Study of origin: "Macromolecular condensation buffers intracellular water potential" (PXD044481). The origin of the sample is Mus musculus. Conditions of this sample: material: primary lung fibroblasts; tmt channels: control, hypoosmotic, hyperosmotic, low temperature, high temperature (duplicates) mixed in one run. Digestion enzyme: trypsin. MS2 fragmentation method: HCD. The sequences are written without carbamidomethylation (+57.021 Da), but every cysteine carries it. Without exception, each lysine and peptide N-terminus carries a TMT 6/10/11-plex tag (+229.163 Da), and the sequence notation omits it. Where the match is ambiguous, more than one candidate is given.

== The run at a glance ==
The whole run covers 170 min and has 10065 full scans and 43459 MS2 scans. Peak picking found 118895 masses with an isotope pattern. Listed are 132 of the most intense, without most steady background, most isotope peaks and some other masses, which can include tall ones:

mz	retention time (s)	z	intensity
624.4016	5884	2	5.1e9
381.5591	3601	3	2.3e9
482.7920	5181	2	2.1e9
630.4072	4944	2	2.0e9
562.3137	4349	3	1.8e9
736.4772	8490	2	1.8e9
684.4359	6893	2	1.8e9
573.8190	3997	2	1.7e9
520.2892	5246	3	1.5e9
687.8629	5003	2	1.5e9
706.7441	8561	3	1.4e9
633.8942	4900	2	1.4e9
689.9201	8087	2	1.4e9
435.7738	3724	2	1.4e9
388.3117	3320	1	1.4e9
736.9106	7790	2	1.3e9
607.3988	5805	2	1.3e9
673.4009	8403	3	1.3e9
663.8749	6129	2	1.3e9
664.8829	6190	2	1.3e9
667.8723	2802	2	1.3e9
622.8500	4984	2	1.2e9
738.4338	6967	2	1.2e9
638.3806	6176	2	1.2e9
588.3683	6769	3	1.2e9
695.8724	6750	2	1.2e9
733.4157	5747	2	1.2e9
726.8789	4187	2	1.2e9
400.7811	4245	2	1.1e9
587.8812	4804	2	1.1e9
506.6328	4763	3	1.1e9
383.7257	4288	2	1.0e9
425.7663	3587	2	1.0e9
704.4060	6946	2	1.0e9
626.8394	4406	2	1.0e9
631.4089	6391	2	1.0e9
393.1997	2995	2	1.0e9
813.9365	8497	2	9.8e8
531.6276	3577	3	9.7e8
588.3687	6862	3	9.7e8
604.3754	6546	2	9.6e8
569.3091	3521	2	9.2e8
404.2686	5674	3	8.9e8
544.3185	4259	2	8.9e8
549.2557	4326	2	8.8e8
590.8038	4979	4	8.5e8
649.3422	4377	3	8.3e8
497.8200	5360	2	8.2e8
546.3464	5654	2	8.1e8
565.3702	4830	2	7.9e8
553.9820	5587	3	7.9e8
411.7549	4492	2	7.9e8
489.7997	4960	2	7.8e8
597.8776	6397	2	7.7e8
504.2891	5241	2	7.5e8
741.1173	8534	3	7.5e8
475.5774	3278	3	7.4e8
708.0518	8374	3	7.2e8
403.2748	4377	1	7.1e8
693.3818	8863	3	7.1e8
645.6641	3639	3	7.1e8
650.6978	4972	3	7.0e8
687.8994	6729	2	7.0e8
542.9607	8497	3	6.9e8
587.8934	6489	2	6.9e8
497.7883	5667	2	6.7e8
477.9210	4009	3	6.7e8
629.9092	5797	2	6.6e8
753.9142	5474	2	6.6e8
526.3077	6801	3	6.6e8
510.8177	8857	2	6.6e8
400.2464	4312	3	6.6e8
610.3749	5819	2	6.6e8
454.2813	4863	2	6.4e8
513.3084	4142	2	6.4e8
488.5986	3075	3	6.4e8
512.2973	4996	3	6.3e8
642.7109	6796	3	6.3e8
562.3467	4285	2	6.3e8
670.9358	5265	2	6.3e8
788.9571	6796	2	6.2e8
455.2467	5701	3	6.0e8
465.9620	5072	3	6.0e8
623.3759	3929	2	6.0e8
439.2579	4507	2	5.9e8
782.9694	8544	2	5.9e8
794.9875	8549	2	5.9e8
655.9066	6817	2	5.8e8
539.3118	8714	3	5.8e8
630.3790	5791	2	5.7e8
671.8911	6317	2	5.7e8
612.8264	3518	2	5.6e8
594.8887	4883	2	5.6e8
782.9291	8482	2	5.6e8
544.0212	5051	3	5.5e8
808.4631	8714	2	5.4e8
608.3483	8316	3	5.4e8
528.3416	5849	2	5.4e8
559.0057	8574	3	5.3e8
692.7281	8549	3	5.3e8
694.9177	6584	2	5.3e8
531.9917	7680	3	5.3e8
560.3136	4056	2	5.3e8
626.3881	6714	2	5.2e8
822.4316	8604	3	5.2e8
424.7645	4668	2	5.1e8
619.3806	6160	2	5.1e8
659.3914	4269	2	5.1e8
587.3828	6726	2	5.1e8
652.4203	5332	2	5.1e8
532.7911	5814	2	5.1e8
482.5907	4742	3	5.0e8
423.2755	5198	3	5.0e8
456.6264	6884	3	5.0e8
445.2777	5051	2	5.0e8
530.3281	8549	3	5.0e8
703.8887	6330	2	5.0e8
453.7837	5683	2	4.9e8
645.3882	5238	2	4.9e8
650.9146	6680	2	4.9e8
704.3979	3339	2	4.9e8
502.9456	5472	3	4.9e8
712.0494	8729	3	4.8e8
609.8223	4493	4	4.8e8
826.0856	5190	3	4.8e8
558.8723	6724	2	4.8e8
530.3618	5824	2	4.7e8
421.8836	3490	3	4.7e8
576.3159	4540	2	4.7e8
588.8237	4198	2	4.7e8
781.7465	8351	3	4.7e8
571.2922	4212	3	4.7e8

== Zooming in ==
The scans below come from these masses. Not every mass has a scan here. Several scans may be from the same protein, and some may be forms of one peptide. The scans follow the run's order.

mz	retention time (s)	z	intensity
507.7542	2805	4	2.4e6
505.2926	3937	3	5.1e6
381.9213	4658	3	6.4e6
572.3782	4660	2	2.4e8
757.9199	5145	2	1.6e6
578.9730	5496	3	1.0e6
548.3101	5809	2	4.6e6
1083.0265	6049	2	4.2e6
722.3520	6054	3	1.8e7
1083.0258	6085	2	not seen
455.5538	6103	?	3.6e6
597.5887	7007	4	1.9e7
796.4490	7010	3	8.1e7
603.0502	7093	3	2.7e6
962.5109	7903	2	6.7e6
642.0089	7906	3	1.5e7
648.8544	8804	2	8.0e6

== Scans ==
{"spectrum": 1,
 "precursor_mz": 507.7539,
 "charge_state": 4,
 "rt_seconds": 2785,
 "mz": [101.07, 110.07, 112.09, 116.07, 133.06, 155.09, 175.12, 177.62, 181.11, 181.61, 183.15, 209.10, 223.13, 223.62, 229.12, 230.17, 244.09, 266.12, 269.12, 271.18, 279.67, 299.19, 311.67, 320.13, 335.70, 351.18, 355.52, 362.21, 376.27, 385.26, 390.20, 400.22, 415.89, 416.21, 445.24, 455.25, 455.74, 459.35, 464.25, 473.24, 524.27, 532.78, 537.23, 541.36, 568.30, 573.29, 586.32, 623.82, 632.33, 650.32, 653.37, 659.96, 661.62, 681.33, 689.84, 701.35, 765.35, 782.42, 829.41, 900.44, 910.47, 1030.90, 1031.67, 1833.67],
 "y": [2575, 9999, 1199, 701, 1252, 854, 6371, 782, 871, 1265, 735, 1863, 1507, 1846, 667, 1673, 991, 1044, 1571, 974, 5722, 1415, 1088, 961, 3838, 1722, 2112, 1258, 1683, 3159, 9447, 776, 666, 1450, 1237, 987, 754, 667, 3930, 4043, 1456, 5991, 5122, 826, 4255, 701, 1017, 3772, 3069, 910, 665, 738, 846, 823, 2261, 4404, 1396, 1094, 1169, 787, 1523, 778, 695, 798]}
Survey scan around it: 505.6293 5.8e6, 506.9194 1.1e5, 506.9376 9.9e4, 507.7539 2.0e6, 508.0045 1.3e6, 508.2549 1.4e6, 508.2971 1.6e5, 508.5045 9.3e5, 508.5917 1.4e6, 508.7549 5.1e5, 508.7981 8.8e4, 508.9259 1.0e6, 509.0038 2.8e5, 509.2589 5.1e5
Explained peaks: 101.07 [imm. Q]; 110.07 [imm. H]; 112.09 [imm. R-NH3]; 175.12 [y1]; 181.11 [int. AH-CO]; 209.10 [int. AH]; 229.12 [int. ID]; 230.17 [cleaved tag]; 244.09 [int. DQ]; 266.12 [int. HQ]; 271.18 [y4(2+)]; 335.70 [y5(2+)]; 355.52 [y8(3+)]; 362.21 [a1]; 385.26 [y3]; 390.20 [b1]; 400.22 [y6(2+)]; 455.25 [y7-H2O(2+)]; 455.74 [y7-NH3(2+)]; 464.25 [y7(2+)]; 473.24 [b2-CH4SO]; 524.27 [y8-NH3(2+)]; 532.78 [y8(2+)]; 537.23 [b2]; 541.36 [y4]; 568.30 [y9(2+)]; 586.32 [b3-CH4SO]; 623.82 [y10-NH3(2+)]; 632.33 [y10(2+)]; 650.32 [b3]; 653.37 [y5-NH3]; 681.33 [y11-NH3(2+)]; 689.84 [y11(2+)]; 701.35 [b4-CH4SO]; 765.35 [b4]; 782.42 [y6-NH3]; 829.41 [b5-CH4SO]; 900.44 [b6-CH4SO]; 910.47 [y7-NH3]
Best candidate: CM[+15.9949]IDQAHQEERPIR
P(correct): 99%

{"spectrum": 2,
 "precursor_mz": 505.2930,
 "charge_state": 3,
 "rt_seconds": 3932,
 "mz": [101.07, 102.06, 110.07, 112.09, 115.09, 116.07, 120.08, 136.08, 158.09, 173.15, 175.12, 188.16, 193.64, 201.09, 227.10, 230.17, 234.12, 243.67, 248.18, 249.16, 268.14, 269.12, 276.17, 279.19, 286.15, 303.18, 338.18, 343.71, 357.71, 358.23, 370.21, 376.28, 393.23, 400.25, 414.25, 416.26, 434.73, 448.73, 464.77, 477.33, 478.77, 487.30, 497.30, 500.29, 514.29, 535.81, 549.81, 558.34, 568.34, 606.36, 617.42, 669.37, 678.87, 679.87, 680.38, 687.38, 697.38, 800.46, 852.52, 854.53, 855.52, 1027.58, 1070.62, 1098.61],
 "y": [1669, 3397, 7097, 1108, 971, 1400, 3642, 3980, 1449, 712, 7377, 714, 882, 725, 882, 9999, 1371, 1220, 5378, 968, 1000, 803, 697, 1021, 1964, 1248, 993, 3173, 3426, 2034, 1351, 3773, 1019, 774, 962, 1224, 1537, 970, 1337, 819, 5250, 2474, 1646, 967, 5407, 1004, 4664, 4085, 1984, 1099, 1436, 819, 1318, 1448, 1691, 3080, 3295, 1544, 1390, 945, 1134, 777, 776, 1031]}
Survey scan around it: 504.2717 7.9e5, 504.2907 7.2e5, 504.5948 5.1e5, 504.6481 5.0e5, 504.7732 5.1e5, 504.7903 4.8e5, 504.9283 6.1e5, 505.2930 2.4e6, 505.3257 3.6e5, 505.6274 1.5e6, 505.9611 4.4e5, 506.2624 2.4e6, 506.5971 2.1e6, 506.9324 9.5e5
Explained peaks: 101.07 [imm. Q]; 102.06 [imm. E]; 112.09 [imm. R-NH3]; 158.09 [y1-NH3]; 175.12 [y1]; 193.64 [b1(2+)]; 201.09 [int. AE]; 230.17 [cleaved tag]; 249.16 [b2-NH3(2+)]; 286.15 [y2-NH3]; 303.18 [y2]; 357.71 [b4(2+)]; 414.25 [b5(2+)]; 416.26 [y3]; 478.77 [b6(2+)]; 487.30 [y4]; 497.30 [b2-NH3]; 514.29 [b7(2+)]; 549.81 [b8(2+)]; 558.34 [y5]; 568.34 [b3-NH3]; 669.37 [y6-H2O]; 687.38 [y6]; 697.38 [b4-NH3]; 800.46 [y7]; 1070.62 [a8]; 1098.61 [b8]
Best candidate: RQAELEAAIQR
P(correct): 99%

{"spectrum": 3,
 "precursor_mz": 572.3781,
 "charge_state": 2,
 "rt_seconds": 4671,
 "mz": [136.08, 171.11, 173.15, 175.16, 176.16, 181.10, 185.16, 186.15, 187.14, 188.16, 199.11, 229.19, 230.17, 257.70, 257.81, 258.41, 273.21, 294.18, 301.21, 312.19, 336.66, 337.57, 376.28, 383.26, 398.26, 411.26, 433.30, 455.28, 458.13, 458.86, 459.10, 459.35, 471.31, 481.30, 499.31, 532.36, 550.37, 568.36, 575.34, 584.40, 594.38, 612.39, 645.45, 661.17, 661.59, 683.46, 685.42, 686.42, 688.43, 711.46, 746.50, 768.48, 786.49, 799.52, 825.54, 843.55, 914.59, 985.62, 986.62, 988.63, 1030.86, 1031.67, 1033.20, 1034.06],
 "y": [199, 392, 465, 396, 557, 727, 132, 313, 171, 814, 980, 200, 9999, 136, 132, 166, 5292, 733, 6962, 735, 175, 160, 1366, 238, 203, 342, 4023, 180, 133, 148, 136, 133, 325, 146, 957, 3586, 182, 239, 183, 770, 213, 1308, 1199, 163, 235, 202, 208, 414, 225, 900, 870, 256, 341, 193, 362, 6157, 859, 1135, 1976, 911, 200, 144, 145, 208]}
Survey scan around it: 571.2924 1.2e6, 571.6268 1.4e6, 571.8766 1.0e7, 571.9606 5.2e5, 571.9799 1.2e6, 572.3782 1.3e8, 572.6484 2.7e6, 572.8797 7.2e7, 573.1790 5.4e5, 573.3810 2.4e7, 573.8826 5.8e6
Explained peaks: 171.11 [int. PT-CO]; 181.10 [int. PT-H2O]; 199.11 [int. PT]; 230.17 [cleaved tag]; 273.21 [a1]; 294.18 [int. PTI-H2O]; 301.21 [b1]; 312.19 [int. PTI]; 376.28 [y1]; 398.26 [b2]; 411.26 [int. PTIV]; 433.30 [y2]; 471.31 [a3]; 481.30 [b3-H2O]; 499.31 [b3]; 532.36 [y3]; 584.40 [a4]; 594.38 [b4-H2O]; 612.39 [b4]; 645.45 [y4]; 683.46 [a5]; 711.46 [b5]; 746.50 [y5]; 768.48 [b6]; 825.54 [y6-H2O]; 843.55 [y6]
Best candidate: APTIVGK
P(correct): 99%

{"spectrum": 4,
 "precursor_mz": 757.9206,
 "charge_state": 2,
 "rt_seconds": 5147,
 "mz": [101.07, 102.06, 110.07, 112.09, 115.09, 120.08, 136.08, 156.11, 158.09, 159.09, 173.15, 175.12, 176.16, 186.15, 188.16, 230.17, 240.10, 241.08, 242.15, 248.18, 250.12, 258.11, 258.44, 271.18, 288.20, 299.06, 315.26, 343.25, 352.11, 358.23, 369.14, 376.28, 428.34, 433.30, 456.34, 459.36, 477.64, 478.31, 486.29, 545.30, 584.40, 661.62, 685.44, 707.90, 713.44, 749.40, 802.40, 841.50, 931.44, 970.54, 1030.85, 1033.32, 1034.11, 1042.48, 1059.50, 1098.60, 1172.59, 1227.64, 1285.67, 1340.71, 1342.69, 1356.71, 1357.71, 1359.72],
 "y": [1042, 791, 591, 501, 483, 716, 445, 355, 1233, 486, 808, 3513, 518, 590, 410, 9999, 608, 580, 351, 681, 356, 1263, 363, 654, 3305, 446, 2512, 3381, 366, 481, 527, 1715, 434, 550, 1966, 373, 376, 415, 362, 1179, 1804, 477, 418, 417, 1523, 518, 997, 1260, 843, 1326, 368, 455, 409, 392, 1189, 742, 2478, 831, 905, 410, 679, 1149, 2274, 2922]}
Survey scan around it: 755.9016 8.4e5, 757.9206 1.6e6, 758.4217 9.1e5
Explained peaks: 101.07 [imm. Q]; 102.06 [imm. E]; 112.09 [imm. R-NH3]; 158.09 [y1-NH3]; 175.12 [y1]; 230.17 [cleaved tag]; 240.10 [int. QE-H2O]; 242.15 [int. LQ]; 258.11 [int. QE]; 271.18 [y2-NH3]; 288.20 [y2]; 315.26 [a1]; 343.25 [b1]; 428.34 [a2]; 456.34 [b2]; 545.30 [y4]; 584.40 [b3]; 685.44 [a4]; 713.44 [b4]; 749.40 [parent-NH3(2+)]; 802.40 [y6]; 841.50 [b5]; 931.44 [y7]; 970.54 [b6]; 1042.48 [y8-NH3]; 1059.50 [y8]; 1098.60 [b7]; 1172.59 [y9]; 1227.64 [b8]
Best candidate: LLQEQEQELR
P(correct): 99%

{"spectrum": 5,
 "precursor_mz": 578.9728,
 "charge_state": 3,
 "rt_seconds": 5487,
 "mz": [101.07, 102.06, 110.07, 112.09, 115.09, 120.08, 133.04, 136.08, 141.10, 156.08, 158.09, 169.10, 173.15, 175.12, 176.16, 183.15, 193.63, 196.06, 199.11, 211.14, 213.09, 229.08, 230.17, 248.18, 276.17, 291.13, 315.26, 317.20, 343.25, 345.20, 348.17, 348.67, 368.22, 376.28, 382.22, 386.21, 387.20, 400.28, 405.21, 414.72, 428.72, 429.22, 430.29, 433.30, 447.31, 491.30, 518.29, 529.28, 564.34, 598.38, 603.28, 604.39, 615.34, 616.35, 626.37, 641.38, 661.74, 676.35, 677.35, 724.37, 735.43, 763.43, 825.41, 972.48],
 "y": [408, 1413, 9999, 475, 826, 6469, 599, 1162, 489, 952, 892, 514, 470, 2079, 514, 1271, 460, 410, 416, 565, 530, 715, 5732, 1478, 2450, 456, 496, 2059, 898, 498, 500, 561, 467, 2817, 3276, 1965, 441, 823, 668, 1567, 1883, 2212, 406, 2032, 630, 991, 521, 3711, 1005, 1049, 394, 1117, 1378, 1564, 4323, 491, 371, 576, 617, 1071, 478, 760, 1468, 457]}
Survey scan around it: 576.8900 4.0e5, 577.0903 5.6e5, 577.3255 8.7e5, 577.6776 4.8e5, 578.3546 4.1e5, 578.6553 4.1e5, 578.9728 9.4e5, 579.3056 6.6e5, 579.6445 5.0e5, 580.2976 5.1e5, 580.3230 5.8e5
Explained peaks: 102.06 [imm. E]; 110.07 [imm. H]; 120.08 [imm. F]; 133.04 [imm. C(cam)]; 230.17 [cleaved tag]; 315.26 [a1]; 343.25 [b1]; 376.28 [y1]; 382.22 [b5(2+)]; 400.28 [b2]; 433.30 [y2]; 564.34 [y3]; 598.38 [a4]; 626.37 [b4]; 724.37 [y4]; 735.43 [a5]; 763.43 [b5]; 825.41 [y5]; 972.48 [y6]
Best candidate: IGPEHFTCMGK
P(correct): 99%

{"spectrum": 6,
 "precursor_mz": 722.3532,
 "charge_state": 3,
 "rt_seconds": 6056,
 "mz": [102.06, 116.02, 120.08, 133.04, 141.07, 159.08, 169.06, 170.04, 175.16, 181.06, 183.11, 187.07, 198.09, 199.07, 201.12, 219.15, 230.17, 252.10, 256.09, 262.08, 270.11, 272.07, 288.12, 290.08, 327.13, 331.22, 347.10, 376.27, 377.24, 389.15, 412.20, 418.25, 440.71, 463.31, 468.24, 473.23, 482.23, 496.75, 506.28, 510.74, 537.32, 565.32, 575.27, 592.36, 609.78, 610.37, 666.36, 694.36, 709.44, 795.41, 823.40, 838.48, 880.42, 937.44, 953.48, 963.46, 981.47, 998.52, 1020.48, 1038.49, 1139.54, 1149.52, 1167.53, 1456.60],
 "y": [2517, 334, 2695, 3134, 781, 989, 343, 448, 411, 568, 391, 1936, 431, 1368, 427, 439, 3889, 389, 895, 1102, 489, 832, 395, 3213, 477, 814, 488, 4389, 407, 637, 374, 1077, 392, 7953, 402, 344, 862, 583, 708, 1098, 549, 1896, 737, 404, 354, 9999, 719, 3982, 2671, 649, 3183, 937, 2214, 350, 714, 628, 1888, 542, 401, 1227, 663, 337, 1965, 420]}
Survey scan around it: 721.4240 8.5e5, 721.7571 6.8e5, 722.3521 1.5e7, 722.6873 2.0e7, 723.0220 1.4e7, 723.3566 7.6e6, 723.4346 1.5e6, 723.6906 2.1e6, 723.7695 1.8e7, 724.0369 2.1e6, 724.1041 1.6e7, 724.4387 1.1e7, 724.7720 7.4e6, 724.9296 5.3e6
Explained peaks: 102.06 [imm. E]; 120.08 [imm. F]; 133.04 [imm. C(cam)]; 141.07 [int. GT-H2O]; 159.08 [int. GT]; 169.06 [int. EG-H2O]; 187.07 [int. EG]; 230.17 [cleaved tag]; 262.08 [int. EC-CO]; 270.11 [int. EGT-H2O]; 272.07 [int. EC-H2O]; 288.12 [int. EGT]; 290.08 [int. EC]; 331.22 [b1]; 347.10 [int. GEC]; 376.27 [y1]; 389.15 [int. CEV]; 418.25 [b2]; 463.31 [y2]; 537.32 [a3]; 565.32 [b3]; 592.36 [y3-H2O]; 610.37 [y3]; 666.36 [a4]; 694.36 [b4]; 709.44 [y4]; 795.41 [a5]; 823.40 [b5]; 838.48 [y5]; 880.42 [b6]; 953.48 [a7]; 963.46 [b7-H2O]; 981.47 [b7]; 998.52 [y6]; 1020.48 [b8-H2O]; 1038.49 [b8]; 1139.54 [a9]; 1149.52 [b9-H2O]; 1167.53 [b9]; 1456.60 [b11]
Best candidate: TSFEEGTGECEVFSK
P(correct): 99%

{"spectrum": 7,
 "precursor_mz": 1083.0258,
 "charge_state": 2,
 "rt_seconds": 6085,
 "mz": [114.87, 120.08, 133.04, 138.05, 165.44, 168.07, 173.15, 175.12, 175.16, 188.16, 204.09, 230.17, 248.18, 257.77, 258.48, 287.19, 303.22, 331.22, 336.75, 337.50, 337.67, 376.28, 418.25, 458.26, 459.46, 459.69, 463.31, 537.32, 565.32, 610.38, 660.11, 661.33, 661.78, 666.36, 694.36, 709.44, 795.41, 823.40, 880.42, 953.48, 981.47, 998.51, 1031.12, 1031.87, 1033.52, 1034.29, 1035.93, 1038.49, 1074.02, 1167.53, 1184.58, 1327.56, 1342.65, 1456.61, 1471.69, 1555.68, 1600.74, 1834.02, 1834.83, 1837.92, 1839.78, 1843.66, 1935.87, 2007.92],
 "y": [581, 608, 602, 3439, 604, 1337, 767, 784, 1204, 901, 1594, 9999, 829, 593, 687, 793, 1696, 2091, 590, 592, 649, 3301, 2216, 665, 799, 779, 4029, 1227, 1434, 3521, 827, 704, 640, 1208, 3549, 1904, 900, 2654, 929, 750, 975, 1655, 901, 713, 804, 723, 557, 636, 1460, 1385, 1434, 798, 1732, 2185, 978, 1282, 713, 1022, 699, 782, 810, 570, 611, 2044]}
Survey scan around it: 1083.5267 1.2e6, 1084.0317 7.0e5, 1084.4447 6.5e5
Same neutral mass as scan 6, at another charge and at about the same time. Recurring here: that scan's b8, b9, b11, y1, y2, y3, y4 and y6.
Explained peaks: 120.08 [imm. F]; 133.04 [imm. C(cam)]; 230.17 [cleaved tag]; 303.22 [a1]; 331.22 [b1]; 376.28 [y1]; 418.25 [b2]; 463.31 [y2]; 537.32 [a3]; 565.32 [b3]; 610.38 [y3]; 666.36 [a4]; 694.36 [b4]; 709.44 [y4]; 795.41 [a5]; 823.40 [b5]; 880.42 [b6]; 953.48 [a7]; 981.47 [b7]; 998.51 [y6]; 1038.49 [b8]; 1074.02 [parent-H2O(2+)]; 1167.53 [b9]; 1184.58 [y8]; 1327.56 [b10]; 1342.65 [y10]; 1456.61 [b11]; 1471.69 [y11]; 1555.68 [b12]; 1600.74 [y12]; 1834.83 [y14]
Best candidate: TSFEEGTGECEVFSK
P(correct): 99%

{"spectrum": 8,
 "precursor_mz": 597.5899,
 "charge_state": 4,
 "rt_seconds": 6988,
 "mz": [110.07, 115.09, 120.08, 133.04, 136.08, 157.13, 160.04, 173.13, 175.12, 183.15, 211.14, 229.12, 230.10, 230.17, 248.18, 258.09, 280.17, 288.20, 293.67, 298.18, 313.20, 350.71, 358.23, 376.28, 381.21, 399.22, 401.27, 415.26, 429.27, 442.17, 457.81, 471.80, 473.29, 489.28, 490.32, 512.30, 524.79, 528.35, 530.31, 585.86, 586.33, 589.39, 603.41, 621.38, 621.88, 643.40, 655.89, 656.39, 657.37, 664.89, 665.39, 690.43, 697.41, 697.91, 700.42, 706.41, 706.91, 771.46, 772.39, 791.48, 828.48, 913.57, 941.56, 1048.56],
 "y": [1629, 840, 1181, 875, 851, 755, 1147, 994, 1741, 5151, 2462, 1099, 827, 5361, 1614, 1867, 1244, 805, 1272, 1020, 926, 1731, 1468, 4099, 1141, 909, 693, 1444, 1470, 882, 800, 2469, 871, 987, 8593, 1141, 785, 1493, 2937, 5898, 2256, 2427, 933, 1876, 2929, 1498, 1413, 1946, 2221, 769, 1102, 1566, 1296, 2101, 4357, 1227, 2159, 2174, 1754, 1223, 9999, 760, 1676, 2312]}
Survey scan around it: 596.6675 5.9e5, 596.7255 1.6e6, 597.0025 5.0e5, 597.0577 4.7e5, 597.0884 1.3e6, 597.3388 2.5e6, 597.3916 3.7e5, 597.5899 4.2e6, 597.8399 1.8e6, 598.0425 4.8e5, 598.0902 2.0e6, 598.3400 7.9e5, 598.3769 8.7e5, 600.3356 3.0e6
Explained peaks: 133.04 [imm. C(cam)]; 230.17 [cleaved tag]; 280.17 [int. PIS-H2O]; 298.18 [int. PIS]; 358.23 [b1]; 376.28 [y1]; 399.22 [int. PIST]; 401.27 [a2]; 429.27 [b2]; 473.29 [y2-NH3]; 490.32 [y2]; 512.30 [b3-H2O]; 524.79 [y7(2+)]; 530.31 [b3]; 589.39 [y3]; 643.40 [b4]; 690.43 [y4]; 700.42 [b5]; 771.46 [b6]; 791.48 [y5]; 828.48 [b7]; 913.57 [a8]; 941.56 [b8]; 1048.56 [y7]
Best candidate: QATLGAGLPISTPCTTVNK
P(correct): 99%

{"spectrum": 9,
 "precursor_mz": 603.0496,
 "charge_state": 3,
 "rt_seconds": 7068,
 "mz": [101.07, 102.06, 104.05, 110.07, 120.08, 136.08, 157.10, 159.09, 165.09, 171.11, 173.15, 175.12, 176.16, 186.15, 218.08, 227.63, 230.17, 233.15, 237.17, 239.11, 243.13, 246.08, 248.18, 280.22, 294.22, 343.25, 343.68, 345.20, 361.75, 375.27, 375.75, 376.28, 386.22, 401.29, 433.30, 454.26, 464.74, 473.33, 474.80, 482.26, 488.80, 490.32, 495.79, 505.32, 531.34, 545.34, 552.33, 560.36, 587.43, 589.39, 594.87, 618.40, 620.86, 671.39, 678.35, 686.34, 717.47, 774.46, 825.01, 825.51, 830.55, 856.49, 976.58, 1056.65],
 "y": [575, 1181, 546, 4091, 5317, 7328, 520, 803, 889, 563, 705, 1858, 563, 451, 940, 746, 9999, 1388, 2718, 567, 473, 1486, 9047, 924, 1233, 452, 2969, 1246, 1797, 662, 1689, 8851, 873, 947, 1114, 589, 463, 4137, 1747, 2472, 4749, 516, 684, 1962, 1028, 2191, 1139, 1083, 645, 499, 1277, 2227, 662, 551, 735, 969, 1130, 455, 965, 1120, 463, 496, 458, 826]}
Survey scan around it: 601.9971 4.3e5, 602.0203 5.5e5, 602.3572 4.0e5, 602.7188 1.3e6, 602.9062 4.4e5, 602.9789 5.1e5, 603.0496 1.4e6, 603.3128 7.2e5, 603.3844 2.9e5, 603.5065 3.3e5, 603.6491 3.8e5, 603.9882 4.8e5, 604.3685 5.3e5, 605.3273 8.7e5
Explained peaks: 102.06 [imm. E]; 136.08 [imm. Y]; 230.17 [cleaved tag]; 294.22 [b1(2+)]; 375.75 [b2(2+)]; 376.28 [y1]; 488.80 [b4(2+)]; 505.32 [y2]; 545.34 [b5(2+)]; 552.33 [int. PELVL]; 587.43 [b1]; 594.87 [b6(2+)]; 618.40 [y3]; 717.47 [y4]; 830.55 [y5]; 976.58 [b4]; 1056.65 [y7]
Best candidate: KYPELVLEK as its M+1 isotope
P(correct): 90%

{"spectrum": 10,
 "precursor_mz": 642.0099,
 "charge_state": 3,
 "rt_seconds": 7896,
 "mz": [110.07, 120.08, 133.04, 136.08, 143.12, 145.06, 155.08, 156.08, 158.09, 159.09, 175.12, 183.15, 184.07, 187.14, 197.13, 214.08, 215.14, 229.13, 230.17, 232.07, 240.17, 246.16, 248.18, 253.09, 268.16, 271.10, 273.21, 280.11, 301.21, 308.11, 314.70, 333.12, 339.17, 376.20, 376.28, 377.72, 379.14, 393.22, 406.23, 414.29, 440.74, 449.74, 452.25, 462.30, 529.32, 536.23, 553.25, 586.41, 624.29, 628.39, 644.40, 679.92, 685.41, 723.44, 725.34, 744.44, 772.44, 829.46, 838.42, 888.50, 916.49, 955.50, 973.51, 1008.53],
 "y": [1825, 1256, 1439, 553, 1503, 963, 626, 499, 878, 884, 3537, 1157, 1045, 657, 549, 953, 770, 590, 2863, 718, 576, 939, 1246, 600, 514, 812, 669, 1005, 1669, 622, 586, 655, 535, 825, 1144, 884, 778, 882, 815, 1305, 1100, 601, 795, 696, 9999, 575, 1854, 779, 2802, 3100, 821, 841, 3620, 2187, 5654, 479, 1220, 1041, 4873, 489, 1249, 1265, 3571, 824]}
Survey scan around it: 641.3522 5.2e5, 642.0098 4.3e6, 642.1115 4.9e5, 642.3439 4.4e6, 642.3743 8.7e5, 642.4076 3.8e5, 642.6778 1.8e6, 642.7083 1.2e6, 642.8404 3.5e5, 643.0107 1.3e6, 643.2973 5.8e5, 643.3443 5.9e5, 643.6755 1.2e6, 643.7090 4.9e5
Explained peaks: 120.08 [imm. F]; 133.04 [imm. C(cam)]; 145.06 [int. GS]; 158.09 [y1-NH3]; 175.12 [y1]; 187.14 [int. LT-CO]; 197.13 [int. LT-H2O]; 215.14 [int. LT]; 229.13 [y2-NH3]; 230.17 [cleaved tag]; 232.07 [int. AC]; 246.16 [y2]; 273.21 [a1]; 280.11 [int. CF-CO]; 301.21 [b1]; 308.11 [int. CF]; 333.12 [int. TAC]; 376.20 [y3-NH3]; 379.14 [int. ACF]; 393.22 [y3]; 414.29 [b2]; 529.32 [b3]; 536.23 [y4-NH3]; 553.25 [y4]; 624.29 [y5]; 628.39 [b4]; 685.41 [b5]; 725.34 [y6]; 744.44 [a6]; 772.44 [b6]; 829.46 [b7]; 838.42 [y7]; 888.50 [a8]; 916.49 [b8]; 955.50 [b9-H2O]; 973.51 [b9]; 1008.53 [y9]
Best candidate: ALDVGSGSGILTACFAR
P(correct): 99%

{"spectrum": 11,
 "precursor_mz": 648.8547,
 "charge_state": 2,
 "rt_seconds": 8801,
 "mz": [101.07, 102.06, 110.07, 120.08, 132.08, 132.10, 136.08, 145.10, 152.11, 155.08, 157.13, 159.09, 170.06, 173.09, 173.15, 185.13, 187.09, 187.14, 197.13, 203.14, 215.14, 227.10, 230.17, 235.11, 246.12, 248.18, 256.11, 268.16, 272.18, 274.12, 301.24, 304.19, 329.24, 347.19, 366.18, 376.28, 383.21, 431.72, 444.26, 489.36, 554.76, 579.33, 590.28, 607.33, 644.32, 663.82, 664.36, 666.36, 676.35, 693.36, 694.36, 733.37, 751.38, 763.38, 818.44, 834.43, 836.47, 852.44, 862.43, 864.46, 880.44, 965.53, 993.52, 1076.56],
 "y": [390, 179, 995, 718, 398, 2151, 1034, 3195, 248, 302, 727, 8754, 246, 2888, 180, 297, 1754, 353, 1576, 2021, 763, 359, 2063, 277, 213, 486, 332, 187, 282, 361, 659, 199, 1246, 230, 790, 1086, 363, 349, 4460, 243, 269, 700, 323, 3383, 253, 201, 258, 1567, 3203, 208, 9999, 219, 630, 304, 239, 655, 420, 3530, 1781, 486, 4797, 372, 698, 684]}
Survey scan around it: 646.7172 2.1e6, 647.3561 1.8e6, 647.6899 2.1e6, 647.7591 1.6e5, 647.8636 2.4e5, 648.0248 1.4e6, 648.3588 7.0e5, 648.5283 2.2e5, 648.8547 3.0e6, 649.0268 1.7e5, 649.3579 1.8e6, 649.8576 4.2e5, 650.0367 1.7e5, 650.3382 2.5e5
Explained peaks: 132.10 [y1]; 136.08 [imm. Y]; 145.10 [int. TA-CO]; 155.08 [int. TA-H2O]; 159.09 [imm. W]; 173.09 [int. TA]; 185.13 [y2-H2O]; 187.14 [int. LT-CO]; 197.13 [int. LT-H2O]; 203.14 [y2]; 215.14 [int. LT]; 230.17 [cleaved tag]; 246.12 [int. SW-CO]; 256.11 [int. SW-H2O]; 274.12 [int. SW]; 301.24 [a1]; 304.19 [y3]; 329.24 [b1]; 444.26 [b2]; 579.33 [a3]; 607.33 [b3]; 666.36 [a4]; 676.35 [b4-H2O]; 694.36 [b4]; 852.44 [a5]; 862.43 [b5-H2O]; 880.44 [b5]; 965.53 [a6]; 993.52 [b6]; 1076.56 [b7-H2O]
Best candidate: VDYSWLTAL
P(correct): 99%

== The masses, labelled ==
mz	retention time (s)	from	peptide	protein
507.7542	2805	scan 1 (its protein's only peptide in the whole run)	CM[+15.9949]IDQAHQEERPIR	Eif3k (rests on one peptide)
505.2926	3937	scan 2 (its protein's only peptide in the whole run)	RQAELEAAIQR	Rpap2 (rests on one peptide)
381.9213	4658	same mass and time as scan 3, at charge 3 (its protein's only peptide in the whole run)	APTIVGK	Ddost (rests on one peptide)
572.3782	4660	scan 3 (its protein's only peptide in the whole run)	APTIVGK	Ddost (rests on one peptide)
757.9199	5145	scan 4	LLQEQEQELR	Prc1
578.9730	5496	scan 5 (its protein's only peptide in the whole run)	IGPEHFTCMGK	Top3b (rests on one peptide)
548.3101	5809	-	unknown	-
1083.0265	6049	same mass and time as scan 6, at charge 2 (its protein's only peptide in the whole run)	TSFEEGTGECEVFSK	Hspa4l (rests on one peptide)
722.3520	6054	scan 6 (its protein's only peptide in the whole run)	TSFEEGTGECEVFSK	Hspa4l (rests on one peptide)
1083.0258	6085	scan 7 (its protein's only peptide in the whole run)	TSFEEGTGECEVFSK	Hspa4l (rests on one peptide)
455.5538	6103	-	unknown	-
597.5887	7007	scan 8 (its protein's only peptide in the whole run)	QATLGAGLPISTPCTTVNK	Acat1 (rests on one peptide)
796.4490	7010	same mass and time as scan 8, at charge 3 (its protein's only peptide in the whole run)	QATLGAGLPISTPCTTVNK	Acat1 (rests on one peptide)
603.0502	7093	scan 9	KYPELVLEK as its M+1 isotope	-
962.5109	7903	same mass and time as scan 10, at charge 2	ALDVGSGSGILTACFAR	Pcmt1
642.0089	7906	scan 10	ALDVGSGSGILTACFAR	Pcmt1
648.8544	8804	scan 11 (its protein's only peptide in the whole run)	VDYSWLTAL	Wdr75 (rests on one peptide)